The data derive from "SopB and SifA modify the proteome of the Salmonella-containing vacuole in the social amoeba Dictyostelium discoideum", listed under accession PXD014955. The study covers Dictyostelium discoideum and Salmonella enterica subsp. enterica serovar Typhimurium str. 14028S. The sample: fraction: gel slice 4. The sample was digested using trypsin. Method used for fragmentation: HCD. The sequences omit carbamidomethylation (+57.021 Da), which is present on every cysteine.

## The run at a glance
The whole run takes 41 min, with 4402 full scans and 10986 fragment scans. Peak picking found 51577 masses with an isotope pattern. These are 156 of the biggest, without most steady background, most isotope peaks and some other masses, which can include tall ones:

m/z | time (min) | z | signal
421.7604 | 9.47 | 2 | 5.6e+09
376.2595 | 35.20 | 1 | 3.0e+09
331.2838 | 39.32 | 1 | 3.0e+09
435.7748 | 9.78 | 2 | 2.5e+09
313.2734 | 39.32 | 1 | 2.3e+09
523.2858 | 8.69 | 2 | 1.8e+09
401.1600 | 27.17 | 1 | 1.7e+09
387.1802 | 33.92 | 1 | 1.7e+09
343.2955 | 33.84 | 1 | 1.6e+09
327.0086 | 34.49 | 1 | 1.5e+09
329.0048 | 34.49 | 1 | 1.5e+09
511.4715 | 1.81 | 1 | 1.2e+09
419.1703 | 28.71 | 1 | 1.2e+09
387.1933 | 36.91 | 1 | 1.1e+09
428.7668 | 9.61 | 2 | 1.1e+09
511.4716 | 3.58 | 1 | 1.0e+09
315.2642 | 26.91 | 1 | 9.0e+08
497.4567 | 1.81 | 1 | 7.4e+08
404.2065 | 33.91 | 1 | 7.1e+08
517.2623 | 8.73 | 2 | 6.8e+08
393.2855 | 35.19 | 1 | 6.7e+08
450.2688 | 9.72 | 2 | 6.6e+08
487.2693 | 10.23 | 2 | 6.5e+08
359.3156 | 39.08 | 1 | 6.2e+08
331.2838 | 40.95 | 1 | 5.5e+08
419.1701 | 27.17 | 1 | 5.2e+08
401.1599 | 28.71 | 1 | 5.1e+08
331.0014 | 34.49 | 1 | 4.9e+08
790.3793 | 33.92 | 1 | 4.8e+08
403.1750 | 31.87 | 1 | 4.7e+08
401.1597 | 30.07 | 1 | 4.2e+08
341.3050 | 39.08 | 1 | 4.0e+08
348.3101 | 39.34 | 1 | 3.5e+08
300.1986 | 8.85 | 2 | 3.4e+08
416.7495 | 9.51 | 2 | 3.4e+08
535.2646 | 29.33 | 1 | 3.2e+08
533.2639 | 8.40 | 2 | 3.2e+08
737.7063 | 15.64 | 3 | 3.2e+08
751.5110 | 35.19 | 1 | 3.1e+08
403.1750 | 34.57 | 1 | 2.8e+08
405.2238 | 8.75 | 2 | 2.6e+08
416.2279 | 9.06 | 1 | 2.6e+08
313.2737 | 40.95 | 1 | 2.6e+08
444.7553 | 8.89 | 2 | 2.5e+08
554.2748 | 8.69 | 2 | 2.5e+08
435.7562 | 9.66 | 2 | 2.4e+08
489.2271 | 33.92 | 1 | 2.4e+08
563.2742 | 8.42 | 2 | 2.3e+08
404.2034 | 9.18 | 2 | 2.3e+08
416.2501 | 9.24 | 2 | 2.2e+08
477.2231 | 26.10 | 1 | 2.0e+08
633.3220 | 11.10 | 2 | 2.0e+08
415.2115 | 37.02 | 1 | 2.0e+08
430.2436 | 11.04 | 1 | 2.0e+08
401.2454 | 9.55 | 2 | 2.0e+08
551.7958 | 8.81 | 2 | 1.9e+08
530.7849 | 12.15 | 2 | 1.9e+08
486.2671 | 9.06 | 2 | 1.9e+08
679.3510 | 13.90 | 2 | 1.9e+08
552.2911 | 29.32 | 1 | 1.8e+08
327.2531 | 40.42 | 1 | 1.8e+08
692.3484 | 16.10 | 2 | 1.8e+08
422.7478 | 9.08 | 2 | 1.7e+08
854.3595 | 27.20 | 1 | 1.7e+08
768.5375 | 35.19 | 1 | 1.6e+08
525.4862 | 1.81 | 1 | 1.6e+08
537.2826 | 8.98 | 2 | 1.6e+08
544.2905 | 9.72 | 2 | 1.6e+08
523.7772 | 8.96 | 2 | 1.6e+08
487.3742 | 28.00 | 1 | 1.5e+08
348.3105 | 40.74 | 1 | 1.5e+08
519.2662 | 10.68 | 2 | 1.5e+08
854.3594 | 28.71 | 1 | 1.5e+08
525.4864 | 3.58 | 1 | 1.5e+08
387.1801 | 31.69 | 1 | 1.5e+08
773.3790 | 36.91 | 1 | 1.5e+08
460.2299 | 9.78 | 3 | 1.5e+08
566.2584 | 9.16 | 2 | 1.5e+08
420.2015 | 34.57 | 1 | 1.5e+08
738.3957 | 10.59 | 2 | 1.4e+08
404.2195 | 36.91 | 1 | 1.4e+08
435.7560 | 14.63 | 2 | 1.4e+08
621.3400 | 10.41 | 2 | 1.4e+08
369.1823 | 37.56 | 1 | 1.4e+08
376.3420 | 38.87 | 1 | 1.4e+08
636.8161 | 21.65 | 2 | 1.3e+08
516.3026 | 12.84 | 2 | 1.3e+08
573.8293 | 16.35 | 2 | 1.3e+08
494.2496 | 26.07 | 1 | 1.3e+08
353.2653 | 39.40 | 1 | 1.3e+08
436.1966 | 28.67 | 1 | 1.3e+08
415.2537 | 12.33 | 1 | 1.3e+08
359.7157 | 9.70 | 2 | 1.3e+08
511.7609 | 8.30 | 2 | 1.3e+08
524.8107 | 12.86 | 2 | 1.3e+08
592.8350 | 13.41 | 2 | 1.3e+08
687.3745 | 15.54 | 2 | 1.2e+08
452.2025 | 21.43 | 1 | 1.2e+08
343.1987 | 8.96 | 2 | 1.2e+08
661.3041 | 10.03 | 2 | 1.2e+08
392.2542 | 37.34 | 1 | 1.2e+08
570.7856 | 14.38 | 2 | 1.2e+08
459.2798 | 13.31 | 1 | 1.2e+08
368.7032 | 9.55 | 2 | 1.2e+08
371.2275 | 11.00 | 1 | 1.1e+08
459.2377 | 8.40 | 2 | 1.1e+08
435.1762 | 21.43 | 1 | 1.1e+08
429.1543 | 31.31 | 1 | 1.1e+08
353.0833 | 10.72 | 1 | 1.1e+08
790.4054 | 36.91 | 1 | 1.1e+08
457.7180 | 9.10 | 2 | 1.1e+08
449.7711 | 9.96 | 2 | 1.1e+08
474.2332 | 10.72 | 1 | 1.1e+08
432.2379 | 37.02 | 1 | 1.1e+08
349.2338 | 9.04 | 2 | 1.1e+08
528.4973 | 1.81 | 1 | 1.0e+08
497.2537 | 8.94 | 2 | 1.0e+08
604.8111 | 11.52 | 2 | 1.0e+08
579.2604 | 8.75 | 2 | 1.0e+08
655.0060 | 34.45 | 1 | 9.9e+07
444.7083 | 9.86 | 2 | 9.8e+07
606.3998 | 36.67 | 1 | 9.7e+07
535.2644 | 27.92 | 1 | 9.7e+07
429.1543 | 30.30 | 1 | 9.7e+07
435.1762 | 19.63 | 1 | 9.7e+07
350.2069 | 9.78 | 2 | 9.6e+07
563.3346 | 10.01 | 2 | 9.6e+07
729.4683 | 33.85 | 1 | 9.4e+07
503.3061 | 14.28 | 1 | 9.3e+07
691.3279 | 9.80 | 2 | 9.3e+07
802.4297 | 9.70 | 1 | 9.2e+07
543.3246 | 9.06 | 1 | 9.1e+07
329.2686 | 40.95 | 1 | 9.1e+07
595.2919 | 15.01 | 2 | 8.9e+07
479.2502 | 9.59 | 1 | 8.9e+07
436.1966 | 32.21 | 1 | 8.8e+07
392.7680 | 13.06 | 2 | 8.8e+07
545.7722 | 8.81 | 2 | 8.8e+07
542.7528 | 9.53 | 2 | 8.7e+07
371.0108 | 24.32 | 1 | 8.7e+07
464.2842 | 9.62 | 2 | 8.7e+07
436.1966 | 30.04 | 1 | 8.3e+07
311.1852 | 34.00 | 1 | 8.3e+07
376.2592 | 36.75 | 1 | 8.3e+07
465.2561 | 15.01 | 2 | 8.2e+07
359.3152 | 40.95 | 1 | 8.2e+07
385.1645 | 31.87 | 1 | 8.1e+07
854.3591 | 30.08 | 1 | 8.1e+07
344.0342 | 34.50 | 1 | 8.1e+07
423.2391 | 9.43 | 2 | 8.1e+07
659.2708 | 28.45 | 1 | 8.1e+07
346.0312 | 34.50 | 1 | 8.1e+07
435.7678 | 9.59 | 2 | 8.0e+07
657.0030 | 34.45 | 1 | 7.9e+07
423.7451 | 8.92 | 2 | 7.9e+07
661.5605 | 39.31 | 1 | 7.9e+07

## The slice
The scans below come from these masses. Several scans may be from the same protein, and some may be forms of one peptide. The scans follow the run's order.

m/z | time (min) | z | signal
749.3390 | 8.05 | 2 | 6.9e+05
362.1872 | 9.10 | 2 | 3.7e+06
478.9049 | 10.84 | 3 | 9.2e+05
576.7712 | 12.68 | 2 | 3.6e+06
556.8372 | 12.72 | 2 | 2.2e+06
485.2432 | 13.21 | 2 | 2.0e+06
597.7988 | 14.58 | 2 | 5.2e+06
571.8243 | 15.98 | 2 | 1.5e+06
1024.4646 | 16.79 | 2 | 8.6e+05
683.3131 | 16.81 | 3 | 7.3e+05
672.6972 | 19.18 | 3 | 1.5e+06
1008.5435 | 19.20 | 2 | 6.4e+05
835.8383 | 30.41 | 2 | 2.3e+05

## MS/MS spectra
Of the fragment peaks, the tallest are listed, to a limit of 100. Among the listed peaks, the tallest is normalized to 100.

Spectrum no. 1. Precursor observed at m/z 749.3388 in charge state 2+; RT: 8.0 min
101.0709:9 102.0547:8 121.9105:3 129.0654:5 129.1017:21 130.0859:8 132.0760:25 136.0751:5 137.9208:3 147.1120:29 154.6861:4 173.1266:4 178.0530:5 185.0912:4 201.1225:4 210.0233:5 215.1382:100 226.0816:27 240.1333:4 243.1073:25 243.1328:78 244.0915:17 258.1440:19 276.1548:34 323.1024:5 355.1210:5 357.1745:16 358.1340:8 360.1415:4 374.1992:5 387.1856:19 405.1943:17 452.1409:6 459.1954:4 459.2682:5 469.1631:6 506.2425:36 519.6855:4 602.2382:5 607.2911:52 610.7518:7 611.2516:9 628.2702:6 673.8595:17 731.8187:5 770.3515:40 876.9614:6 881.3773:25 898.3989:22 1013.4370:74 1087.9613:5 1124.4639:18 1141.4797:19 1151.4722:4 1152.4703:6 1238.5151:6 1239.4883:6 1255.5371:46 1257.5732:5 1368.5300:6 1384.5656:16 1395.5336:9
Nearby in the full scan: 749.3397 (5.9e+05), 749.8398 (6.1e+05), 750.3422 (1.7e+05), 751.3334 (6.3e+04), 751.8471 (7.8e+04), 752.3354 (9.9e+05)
Possible peptides: {"IENQDQYTTEEK": 0.99}
From: Uncharacterized protein (DDB_G0277807, Q54Z65)
Peak labels: 215.1382 (a2), 243.1328 (b2), 1013.4370 (y8), 607.2911 (y5), 1255.5371 (y10), 770.3515 (y6), 506.2425 (y4), 276.1548 (y2), 147.1120 (y1), 226.0816 (internal-EN-H2O), 243.1073 (internal-NQ), 881.3773 (y7-NH3), 898.3989 (y7), 129.1017 (y1-H2O), 258.1440 (y2-H2O), 387.1856 (y3-H2O), 1124.4639 (y9-NH3), 244.0915 (internal-EN), 405.1943 (y3), 1384.5656 (y11), 357.1745 (b3), 101.0709 (imm(Q)), 130.0859 (y1-NH3), 358.1340 (internal-NQD), 102.0547 (imm(E)), 1238.5151 (y10-NH3), 628.2702 (y10++), 136.0751 (imm(Y))

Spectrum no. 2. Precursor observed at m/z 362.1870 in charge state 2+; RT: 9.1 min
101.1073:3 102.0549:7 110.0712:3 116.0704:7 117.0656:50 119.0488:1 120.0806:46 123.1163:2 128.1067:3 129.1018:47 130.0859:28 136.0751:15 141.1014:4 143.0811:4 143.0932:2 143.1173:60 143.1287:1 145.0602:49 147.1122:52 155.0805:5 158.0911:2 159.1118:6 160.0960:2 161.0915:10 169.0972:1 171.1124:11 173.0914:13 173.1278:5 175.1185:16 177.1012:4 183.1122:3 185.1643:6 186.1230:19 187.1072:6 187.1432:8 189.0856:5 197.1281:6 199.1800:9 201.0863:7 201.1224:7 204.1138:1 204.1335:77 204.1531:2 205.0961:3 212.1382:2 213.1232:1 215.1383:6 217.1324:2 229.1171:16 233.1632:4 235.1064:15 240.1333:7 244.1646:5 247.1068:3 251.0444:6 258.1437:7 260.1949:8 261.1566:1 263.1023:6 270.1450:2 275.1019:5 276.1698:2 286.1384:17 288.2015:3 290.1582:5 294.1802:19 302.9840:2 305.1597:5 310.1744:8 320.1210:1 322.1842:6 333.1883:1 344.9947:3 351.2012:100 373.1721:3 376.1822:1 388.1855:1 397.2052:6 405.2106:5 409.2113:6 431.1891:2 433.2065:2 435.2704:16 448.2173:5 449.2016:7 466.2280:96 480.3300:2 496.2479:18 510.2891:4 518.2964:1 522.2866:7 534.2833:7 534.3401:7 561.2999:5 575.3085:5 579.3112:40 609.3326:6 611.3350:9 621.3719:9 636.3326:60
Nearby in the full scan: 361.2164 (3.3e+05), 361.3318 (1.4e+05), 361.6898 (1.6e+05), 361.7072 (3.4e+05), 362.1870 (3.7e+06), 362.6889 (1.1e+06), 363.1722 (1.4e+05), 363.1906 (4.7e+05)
Possible peptides: {"SGLDFGK": 0.99}
From: Enoyl-CoA hydratase/isomerase domain-containing protein (DDB_G0269756, Q55D79)
Peak labels: 351.2012 (y3), 466.2280 (y4), 204.1335 (y2), 636.3326 (y6), 143.1173 (internal-GL-CO), 147.1122 (y1), 117.0656 (a2), 145.0602 (b2), 129.1018 (y1-H2O), 120.0806 (imm(F)), 579.3112 (y5), 130.0859 (y1-NH3), 186.1230 (y2-H2O), 286.1384 (internal-GLD), 229.1171 (internal-LD), 235.1064 (internal-DF-CO), 171.1124 (internal-GL), 258.1437 (b3), 201.1224 (internal-LD-CO), 240.1333 (b3-H2O), 449.2016 (y4-NH3), 263.1023 (internal-DF), 187.1072 (y2-NH3), 448.2173 (y4-H2O), 290.1582 (y5++), 561.2999 (y5-H2O), 177.1012 (internal-FG-CO), 373.1721 (b4), 205.0961 (internal-FG), 101.1073 (imm(K)), 433.2065 (internal-GLDF), 333.1883 (y3-H2O), 320.1210 (internal-DFG), 376.1822 (internal-LDF)

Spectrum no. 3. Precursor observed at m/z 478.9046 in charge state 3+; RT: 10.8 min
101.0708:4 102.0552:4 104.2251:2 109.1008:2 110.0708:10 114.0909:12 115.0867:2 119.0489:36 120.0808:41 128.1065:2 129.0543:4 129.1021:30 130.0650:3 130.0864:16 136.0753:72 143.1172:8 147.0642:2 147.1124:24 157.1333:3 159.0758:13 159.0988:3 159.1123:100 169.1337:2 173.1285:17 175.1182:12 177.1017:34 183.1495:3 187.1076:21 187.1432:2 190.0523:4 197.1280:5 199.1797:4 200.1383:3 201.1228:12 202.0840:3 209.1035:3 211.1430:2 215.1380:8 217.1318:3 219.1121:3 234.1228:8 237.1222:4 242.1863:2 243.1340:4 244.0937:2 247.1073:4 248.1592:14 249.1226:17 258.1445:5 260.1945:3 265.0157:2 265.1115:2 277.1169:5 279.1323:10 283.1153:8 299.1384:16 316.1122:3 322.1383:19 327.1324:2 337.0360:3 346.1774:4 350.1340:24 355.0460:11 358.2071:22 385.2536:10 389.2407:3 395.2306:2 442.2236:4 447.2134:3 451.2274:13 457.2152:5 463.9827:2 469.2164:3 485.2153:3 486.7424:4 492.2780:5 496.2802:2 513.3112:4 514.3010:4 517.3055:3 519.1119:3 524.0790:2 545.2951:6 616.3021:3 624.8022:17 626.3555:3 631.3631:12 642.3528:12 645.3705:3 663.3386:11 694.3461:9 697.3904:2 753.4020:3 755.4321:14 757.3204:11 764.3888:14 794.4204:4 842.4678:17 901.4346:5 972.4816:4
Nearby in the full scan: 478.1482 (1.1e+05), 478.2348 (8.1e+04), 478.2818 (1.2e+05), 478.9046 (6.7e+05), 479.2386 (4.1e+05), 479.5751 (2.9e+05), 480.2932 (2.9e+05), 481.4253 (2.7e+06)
Possible peptides: {"SVFEAHTGNPFTK": 0.99}
From: Enoyl-CoA hydratase/isomerase domain-containing protein (DDB_G0269756, Q55D79)
Peak labels: 159.1123 (a2), 120.0808 (imm(F)), 129.1021 (y1-H2O), 147.1124 (y1), 187.1076 (b2), 624.8022 (y11++), 130.0864 (y1-NH3), 764.3888 (y7), 248.1592 (y2), 451.2274 (y8++), 663.3386 (y6), 110.0708 (imm(H)), 901.4346 (y8), 492.2780 (y4), 102.0552 (imm(E)), 972.4816 (y9), 442.2236 (y8-H2O++), 486.7424 (y9++), 485.2153 (internal-FEAH), 395.2306 (y3)

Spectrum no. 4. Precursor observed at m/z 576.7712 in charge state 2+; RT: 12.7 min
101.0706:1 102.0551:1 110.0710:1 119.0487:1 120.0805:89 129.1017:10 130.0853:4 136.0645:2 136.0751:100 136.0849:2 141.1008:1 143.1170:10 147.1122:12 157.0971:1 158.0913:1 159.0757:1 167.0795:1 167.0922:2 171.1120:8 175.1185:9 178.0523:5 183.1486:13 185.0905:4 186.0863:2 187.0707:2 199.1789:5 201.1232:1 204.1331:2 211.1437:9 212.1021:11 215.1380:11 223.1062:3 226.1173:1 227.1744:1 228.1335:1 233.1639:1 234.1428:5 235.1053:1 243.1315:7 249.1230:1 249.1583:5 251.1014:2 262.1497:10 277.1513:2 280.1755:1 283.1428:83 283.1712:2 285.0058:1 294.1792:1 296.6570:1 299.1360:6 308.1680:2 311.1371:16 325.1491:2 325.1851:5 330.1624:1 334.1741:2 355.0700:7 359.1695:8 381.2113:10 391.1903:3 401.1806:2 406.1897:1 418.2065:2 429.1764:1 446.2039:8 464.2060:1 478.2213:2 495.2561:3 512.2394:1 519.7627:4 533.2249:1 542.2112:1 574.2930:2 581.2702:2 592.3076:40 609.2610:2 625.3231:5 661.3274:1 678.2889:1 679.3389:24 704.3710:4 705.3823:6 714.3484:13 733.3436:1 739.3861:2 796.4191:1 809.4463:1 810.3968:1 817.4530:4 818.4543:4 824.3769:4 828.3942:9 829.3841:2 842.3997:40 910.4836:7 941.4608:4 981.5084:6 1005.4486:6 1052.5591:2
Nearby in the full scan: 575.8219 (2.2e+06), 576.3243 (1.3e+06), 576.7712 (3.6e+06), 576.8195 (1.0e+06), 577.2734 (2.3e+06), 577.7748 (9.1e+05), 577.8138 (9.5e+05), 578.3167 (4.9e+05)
Possible peptides: {"FYYSPNFSK": 0.99}
From: Enoyl-CoA hydratase/isomerase domain-containing protein (DDB_G0269756, Q55D79)
Peak labels: 136.0751 (imm(Y)), 120.0805 (imm(F)), 283.1428 (a2), 592.3076 (y5), 842.3997 (y7), 679.3389 (y6), 311.1371 (b2), 147.1122 (y1), 212.1021 (internal-PN), 381.2113 (y3), 129.1017 (y1-H2O), 359.1695 (internal-PNF), 446.2039 (a3), 299.1360 (internal-SPN), 234.1428 (y2), 130.0853 (y1-NH3), 185.0905 (internal-SP), 223.1062 (internal-YS-CO), 495.2561 (y4), 251.1014 (internal-YS), 574.2930 (y5-H2O), 478.2213 (y4-NH3), 235.1053 (internal-FS), 296.6570 (y5++), 167.0795 (internal-SP-H2O), 661.3274 (y6-H2O), 157.0971 (internal-SP-CO)

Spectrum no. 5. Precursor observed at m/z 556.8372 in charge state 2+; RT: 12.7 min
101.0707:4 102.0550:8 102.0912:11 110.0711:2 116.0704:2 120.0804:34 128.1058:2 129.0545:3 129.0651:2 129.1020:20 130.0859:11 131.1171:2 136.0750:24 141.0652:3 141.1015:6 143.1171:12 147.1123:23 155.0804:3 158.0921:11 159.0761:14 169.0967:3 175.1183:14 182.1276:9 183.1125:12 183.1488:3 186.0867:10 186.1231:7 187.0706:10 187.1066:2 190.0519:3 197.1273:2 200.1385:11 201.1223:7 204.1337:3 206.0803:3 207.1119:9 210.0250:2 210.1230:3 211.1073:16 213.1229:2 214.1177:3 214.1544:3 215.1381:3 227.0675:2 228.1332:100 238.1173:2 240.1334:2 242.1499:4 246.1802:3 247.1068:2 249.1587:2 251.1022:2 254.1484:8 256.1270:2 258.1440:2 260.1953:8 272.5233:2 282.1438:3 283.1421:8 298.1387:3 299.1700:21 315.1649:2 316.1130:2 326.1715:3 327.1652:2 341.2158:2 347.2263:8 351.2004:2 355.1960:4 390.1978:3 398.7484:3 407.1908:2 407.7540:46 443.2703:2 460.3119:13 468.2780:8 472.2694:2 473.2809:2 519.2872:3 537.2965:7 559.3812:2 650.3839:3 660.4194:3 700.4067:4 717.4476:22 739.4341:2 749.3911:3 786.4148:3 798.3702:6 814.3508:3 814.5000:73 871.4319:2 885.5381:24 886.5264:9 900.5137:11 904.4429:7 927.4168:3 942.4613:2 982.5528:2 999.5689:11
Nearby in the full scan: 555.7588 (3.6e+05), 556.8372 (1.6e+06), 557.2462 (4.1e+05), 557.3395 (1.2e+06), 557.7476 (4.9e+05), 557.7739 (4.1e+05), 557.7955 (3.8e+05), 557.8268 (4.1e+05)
Possible peptides: {"INAPGTVLSIK": 0.99}
From: Uncharacterized protein (DDB_G0277807, Q54Z65)
Peak labels: 228.1332 (b2), 814.5000 (y8), 407.7540 (y8++), 885.5381 (y9), 147.1123 (y1), 717.4476 (y7), 299.1700 (b3), 129.1020 (y1-H2O), 211.1073 (b2-NH3), 159.0761 (internal-GT), 460.3119 (y4), 183.1125 (internal-TV-H2O), 130.0859 (y1-NH3), 200.1385 (a2), 999.5689 (y10), 158.0921 (internal-NA-CO), 186.0867 (internal-NA), 260.1953 (y2), 347.2263 (y3), 468.2780 (internal-PGTVL), 201.1223 (internal-TV), 141.1015 (internal-AP-CO), 355.1960 (internal-PGTV), 398.7484 (y8-H2O++), 155.0804 (internal-PG), 169.0967 (internal-AP), 282.1438 (b3-NH3), 210.1230 (b2-H2O), 660.4194 (y6), 141.0652 (internal-GT-H2O), 238.1173 (internal-PGT-H2O), 327.1652 (internal-APGT), 240.1334 (internal-GTV-H2O), 256.1270 (internal-PGT), 443.2703 (y9++), 258.1440 (internal-GTV), 982.5528 (y10-NH3), 559.3812 (y5)

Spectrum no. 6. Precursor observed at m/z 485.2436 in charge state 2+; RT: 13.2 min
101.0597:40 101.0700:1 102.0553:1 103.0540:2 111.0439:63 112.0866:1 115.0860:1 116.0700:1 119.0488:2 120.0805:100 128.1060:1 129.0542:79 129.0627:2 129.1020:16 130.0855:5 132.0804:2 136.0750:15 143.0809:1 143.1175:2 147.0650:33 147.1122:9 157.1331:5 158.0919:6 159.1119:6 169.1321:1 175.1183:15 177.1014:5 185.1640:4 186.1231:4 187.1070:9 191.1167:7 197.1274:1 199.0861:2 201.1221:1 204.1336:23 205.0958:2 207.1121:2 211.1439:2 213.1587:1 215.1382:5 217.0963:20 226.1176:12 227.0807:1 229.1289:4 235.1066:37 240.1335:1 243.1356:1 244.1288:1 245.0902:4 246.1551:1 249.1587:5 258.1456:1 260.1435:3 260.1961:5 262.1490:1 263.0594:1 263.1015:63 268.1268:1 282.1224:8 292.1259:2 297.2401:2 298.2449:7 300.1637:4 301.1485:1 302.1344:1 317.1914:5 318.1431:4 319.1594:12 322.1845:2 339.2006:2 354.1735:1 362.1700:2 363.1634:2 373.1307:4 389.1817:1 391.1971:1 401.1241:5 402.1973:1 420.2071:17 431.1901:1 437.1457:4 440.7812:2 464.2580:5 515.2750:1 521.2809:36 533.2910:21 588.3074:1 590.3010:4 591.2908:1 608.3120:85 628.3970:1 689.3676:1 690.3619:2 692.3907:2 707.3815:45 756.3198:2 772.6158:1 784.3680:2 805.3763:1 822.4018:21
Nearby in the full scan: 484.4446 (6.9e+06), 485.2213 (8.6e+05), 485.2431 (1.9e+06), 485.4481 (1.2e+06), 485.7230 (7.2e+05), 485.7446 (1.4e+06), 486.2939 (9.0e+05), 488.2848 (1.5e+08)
Possible peptides: {"FDVSGFAAR": 0.99}
From: Catalase-A (catA, O77229)
Peak labels: 120.0805 (imm(F)), 608.3120 (y6), 263.1015 (b2), 707.3815 (y7), 235.1066 (a2), 521.2809 (y5), 822.4018 (y8), 175.1183 (y1), 226.1176 (internal-VSG-H2O), 187.1070 (internal-VS), 158.0919 (y1-NH3), 159.1119 (internal-VS-CO), 317.1914 (y3), 177.1014 (internal-GF-CO), 464.2580 (y4), 300.1637 (y3-NH3), 590.3010 (y6-H2O), 245.0902 (b2-H2O), 229.1289 (y2-NH3), 292.1259 (internal-SGF), 362.1700 (b3), 363.1634 (internal-SGFA), 205.0958 (internal-GF), 591.2908 (y6-NH3), 431.1901 (b4-H2O), 689.3676 (y7-H2O), 302.1344 (internal-DVS), 244.1288 (internal-VSG), 805.3763 (y8-NH3), 246.1551 (y2), 115.0860 (internal-AA-CO), 112.0866 (imm(R-NH3)), 143.0809 (internal-AA), 391.1971 (internal-VSGF)

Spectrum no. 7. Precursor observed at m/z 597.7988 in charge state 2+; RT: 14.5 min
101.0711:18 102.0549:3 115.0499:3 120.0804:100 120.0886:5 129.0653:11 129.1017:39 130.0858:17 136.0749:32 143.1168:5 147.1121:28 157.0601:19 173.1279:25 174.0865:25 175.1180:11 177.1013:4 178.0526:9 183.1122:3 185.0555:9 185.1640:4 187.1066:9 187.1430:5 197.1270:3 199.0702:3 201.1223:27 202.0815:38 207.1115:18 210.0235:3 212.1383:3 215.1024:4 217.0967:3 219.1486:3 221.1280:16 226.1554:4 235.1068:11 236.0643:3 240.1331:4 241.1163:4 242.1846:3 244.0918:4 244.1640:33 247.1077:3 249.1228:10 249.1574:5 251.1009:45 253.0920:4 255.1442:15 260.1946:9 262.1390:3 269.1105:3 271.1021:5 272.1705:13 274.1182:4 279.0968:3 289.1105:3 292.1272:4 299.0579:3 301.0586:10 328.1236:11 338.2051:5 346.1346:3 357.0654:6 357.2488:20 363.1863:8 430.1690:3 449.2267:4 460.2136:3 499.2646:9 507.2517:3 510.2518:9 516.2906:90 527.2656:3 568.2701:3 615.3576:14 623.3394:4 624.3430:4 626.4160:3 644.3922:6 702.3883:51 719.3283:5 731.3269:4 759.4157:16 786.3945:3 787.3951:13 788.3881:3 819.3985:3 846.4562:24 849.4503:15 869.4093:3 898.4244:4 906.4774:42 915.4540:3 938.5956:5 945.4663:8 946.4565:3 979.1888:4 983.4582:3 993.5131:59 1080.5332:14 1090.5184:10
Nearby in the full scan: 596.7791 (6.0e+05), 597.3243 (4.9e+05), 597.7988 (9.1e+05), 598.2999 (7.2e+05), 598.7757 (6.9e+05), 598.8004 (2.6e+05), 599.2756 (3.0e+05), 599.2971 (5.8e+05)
Possible peptides: {"NSSGFSVPFPR": 0.99}
From: Enoyl-CoA hydratase/isomerase domain-containing protein (DDB_G0269756, Q55D79)
Peak labels: 120.0804 (imm(F)), 516.2906 (y4), 993.5131 (y9), 702.3883 (y6), 906.4774 (y8), 202.0815 (b2), 174.0865 (a2), 207.1115 (internal-FS-CO), 849.4503 (y7), 255.1442 (y2-NH3), 615.3576 (y5), 1080.5332 (y10), 272.1705 (y2), 235.1068 (internal-FS), 328.1236 (b4-H2O), 175.1180 (y1), 187.1066 (internal-SV), 499.2646 (y4-NH3), 185.0555 (b2-NH3), 271.1021 (b3-H2O), 292.1272 (internal-SGF), 274.1182 (internal-SGF-H2O), 346.1346 (b4), 197.1270 (internal-VP), 289.1105 (b3), 217.0967 (internal-FS-H2O)

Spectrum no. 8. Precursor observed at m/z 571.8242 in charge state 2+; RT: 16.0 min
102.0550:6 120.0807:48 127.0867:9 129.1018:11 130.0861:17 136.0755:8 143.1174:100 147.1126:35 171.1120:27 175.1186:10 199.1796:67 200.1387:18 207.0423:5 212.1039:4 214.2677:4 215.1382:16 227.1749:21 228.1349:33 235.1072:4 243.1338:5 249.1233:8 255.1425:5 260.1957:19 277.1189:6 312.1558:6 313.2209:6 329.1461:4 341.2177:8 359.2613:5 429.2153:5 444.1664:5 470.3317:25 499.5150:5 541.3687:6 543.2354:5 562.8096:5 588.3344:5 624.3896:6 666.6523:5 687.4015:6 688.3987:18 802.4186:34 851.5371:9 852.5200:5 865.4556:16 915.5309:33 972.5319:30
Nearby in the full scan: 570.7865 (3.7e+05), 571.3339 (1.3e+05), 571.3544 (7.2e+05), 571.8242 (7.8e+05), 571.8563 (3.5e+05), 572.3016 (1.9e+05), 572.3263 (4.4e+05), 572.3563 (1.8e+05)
Possible peptides: {"GLGIDVNDVIK": 0.99}
From: Catalase-A (catA, O77229)
Peak labels: 143.1174 (a2), 147.1126 (y1), 802.4186 (y7), 228.1349 (b3), 972.5319 (y9), 171.1120 (b2), 260.1957 (y2), 200.1387 (a3), 130.0861 (y1-NH3), 129.1018 (y1-H2O), 341.2177 (b4), 313.2209 (a4), 687.4015 (y6), 588.3344 (y5), 359.2613 (y3), 329.1461 (internal-DVN)

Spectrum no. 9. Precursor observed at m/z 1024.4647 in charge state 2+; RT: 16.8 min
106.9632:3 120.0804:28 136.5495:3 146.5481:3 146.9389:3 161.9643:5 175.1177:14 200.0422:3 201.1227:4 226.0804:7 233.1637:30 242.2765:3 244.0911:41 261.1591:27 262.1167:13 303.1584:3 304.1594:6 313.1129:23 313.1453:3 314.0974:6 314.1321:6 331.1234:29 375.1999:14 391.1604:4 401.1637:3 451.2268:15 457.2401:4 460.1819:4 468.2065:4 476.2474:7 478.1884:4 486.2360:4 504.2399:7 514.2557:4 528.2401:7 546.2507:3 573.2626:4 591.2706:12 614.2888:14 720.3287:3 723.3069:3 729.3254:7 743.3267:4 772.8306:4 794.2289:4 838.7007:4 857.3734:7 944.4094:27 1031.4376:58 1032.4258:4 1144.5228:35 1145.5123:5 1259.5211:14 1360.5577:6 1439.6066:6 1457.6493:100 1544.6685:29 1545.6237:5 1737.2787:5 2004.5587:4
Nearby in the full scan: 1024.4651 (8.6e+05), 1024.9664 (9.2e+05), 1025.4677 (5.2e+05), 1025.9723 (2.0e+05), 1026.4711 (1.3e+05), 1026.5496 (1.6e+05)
Possible peptides: {"LFNESPTDLSSNEYFER": 0.99}
From: Enoyl-CoA hydratase/isomerase domain-containing protein (DDB_G0269756, Q55D79)
Peak labels: 1457.6493 (y12), 1031.4376 (y8), 244.0911 (internal-NE), 1144.5228 (y9), 233.1637 (a2), 1544.6685 (y13), 331.1234 (internal-NES), 120.0804 (imm(F)), 261.1591 (b2), 944.4094 (y7), 313.1129 (internal-NES-H2O), 451.2268 (y3), 175.1177 (y1), 375.1999 (b3), 614.2888 (y4), 262.1167 (internal-FN), 591.2706 (b5), 226.0804 (internal-NE-H2O), 504.2399 (b4), 476.2474 (a4), 857.3734 (y6), 729.3254 (y12++), 304.1594 (y2), 314.1321 (internal-ESP), 573.2626 (b5-H2O), 772.8306 (y13++), 478.1884 (internal-FNES), 391.1604 (internal-FNE), 201.1227 (internal-LS), 743.3267 (y5), 486.2360 (b4-H2O), 720.3287 (y12-H2O++), 401.1637 (internal-SPTD)

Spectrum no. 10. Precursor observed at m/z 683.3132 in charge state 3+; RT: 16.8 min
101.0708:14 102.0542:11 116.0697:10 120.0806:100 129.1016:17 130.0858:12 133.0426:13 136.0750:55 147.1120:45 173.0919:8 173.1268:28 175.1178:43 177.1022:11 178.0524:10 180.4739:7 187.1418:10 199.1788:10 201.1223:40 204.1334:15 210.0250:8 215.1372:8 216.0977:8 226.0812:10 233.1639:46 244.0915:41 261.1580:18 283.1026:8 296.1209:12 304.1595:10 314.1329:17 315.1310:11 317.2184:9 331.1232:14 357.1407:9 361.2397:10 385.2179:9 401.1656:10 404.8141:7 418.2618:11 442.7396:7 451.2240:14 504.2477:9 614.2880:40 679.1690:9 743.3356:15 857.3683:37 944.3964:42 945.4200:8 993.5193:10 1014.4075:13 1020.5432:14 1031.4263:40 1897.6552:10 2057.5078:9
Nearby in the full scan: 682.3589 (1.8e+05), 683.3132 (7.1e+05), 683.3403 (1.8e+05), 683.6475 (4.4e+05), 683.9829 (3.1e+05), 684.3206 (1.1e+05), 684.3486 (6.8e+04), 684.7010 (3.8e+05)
Same neutral mass as scan 9, in a different charge state and at about the same time. The peaks in common include that scan's y1, y2, y3, y4, y5, y6, y7 and y8.
Possible peptides: {"LFNESPTDLSSNEYFER": 0.99}
From: Enoyl-CoA hydratase/isomerase domain-containing protein (DDB_G0269756, Q55D79)
Peak labels: 120.0806 (imm(F)), 136.0750 (imm(Y)), 233.1639 (a2), 175.1178 (y1), 944.3964 (y7), 244.0915 (internal-NE), 614.2880 (y4), 201.1223 (internal-LS), 1031.4263 (y8), 857.3683 (y6), 173.1268 (internal-LS-CO), 261.1580 (b2), 314.1329 (internal-ESP), 743.3356 (y5), 331.1232 (internal-NES), 451.2240 (y3), 1014.4075 (y8-NH3), 296.1209 (internal-ESP-H2O), 102.0542 (imm(E)), 401.1656 (internal-SPTD), 226.0812 (internal-NE-H2O), 304.1595 (y2), 504.2477 (b4), 216.0977 (internal-NE-CO)

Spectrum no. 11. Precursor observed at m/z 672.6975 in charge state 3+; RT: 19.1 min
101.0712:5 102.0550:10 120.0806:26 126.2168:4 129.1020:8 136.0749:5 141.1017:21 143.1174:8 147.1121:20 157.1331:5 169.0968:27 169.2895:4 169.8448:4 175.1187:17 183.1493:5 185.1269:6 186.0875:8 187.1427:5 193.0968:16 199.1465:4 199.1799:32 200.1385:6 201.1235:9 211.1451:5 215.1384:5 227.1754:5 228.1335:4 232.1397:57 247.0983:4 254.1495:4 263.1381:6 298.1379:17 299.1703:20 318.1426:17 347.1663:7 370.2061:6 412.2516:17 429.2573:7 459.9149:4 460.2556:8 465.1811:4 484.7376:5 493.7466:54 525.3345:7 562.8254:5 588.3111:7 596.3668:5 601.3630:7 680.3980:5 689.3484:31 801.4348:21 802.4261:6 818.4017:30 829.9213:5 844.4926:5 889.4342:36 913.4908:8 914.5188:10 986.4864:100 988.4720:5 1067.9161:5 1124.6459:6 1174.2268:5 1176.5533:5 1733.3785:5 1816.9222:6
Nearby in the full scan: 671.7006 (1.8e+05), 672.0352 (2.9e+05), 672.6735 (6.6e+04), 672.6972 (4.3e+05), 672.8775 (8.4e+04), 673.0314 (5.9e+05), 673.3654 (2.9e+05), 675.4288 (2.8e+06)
Possible peptides: {"LIANIATFSVPAETQLDGR": 0.99}
From: Enoyl-CoA hydratase/isomerase domain-containing protein (DDB_G0269756, Q55D79)
Peak labels: 986.4864 (y9), 232.1397 (y2), 493.7466 (y9++), 889.4342 (y8), 199.1799 (a2), 689.3484 (y6), 818.4017 (y7), 169.0968 (internal-PA), 120.0806 (imm(F)), 141.1017 (internal-PA-CO), 299.1703 (internal-IAN), 175.1187 (y1), 298.1379 (internal-PAE), 412.2516 (b4), 102.0550 (imm(E)), 460.2556 (y4), 186.0875 (internal-AN), 347.1663 (y3), 525.3345 (b5), 588.3111 (y5), 200.1385 (internal-NI-CO), 370.2061 (internal-ANIA), 185.1269 (internal-IA), 680.3980 (b7-NH3), 484.7376 (y9-H2O++), 157.1331 (internal-IA-CO), 596.3668 (b6), 227.1754 (b2), 844.4926 (b8), 101.0712 (imm(Q)), 228.1335 (internal-NI)

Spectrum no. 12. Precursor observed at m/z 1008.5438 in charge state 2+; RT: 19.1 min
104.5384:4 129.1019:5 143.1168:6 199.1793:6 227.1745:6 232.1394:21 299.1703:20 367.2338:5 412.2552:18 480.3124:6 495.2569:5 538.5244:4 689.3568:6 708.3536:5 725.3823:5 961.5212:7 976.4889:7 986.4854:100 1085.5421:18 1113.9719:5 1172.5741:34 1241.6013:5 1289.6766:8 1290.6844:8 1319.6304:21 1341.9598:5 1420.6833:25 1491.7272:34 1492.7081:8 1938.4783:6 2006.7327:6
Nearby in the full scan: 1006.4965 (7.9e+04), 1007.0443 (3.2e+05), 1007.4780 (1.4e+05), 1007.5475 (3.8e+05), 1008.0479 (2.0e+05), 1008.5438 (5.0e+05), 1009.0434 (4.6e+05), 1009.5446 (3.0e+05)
Same neutral mass as scan 11, at another charge and at about the same time. Recurring here: that scan's b2, b4, y2, y6 and y9.
Possible peptides: {"LIANIATFSVPAETQLDGR": 0.99}
From: Enoyl-CoA hydratase/isomerase domain-containing protein (DDB_G0269756, Q55D79)
Peak labels: 986.4854 (y9), 1491.7272 (y14), 1172.5741 (y11), 1420.6833 (y13), 232.1394 (y2), 299.1703 (internal-IAN), 1085.5421 (y10), 412.2552 (b4), 199.1793 (a2), 689.3568 (y6), 227.1745 (b2)

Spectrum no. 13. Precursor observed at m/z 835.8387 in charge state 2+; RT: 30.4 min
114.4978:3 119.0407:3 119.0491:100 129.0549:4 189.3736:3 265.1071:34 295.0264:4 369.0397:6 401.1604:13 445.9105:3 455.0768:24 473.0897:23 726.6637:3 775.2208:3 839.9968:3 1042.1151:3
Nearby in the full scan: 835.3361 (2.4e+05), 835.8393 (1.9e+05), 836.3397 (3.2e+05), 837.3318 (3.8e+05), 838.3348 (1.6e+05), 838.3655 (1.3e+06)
Possible peptides: no reliable match

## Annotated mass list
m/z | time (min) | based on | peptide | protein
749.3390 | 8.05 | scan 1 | IENQDQYTTEEK | Uncharacterized protein (Q54Z65)
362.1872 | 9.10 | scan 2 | SGLDFGK | Enoyl-CoA hydratase/isomerase domain-containing protein (Q55D79)
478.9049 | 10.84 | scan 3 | SVFEAHTGNPFTK | Enoyl-CoA hydratase/isomerase domain-containing protein (Q55D79)
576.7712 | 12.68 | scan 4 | FYYSPNFSK | Enoyl-CoA hydratase/isomerase domain-containing protein (Q55D79)
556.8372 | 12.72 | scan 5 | INAPGTVLSIK | Uncharacterized protein (Q54Z65)
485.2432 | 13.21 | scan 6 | FDVSGFAAR | catA
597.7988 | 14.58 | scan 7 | NSSGFSVPFPR | Enoyl-CoA hydratase/isomerase domain-containing protein (Q55D79)
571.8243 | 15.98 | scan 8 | GLGIDVNDVIK | catA
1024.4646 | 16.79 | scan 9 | LFNESPTDLSSNEYFER | Enoyl-CoA hydratase/isomerase domain-containing protein (Q55D79)
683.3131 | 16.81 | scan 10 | LFNESPTDLSSNEYFER | Enoyl-CoA hydratase/isomerase domain-containing protein (Q55D79)
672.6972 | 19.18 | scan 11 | LIANIATFSVPAETQLDGR | Enoyl-CoA hydratase/isomerase domain-containing protein (Q55D79)
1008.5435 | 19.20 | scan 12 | LIANIATFSVPAETQLDGR | Enoyl-CoA hydratase/isomerase domain-containing protein (Q55D79)
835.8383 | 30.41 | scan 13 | unknown | -

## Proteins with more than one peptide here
- Scans 1 and 5: 2 peptides of Uncharacterized protein (DDB_G0277807, Q54Z65). These scans cover residues 425-435 and 539-550 of its 610 residues.
- Scans 2, 3, 4, 7, 9, 10, 11 and 12: 6 peptides of Enoyl-CoA hydratase/isomerase domain-containing protein (DDB_G0269756, Q55D79). These scans cover residues 31-37, 81-89, 134-144, 357-375, 435-451 and 544-556 of its 595 residues.
- Scans 6 and 8: 2 peptides of Catalase-A (catA, O77229). These scans cover residues 405-413 and 479-489 of its 496 residues.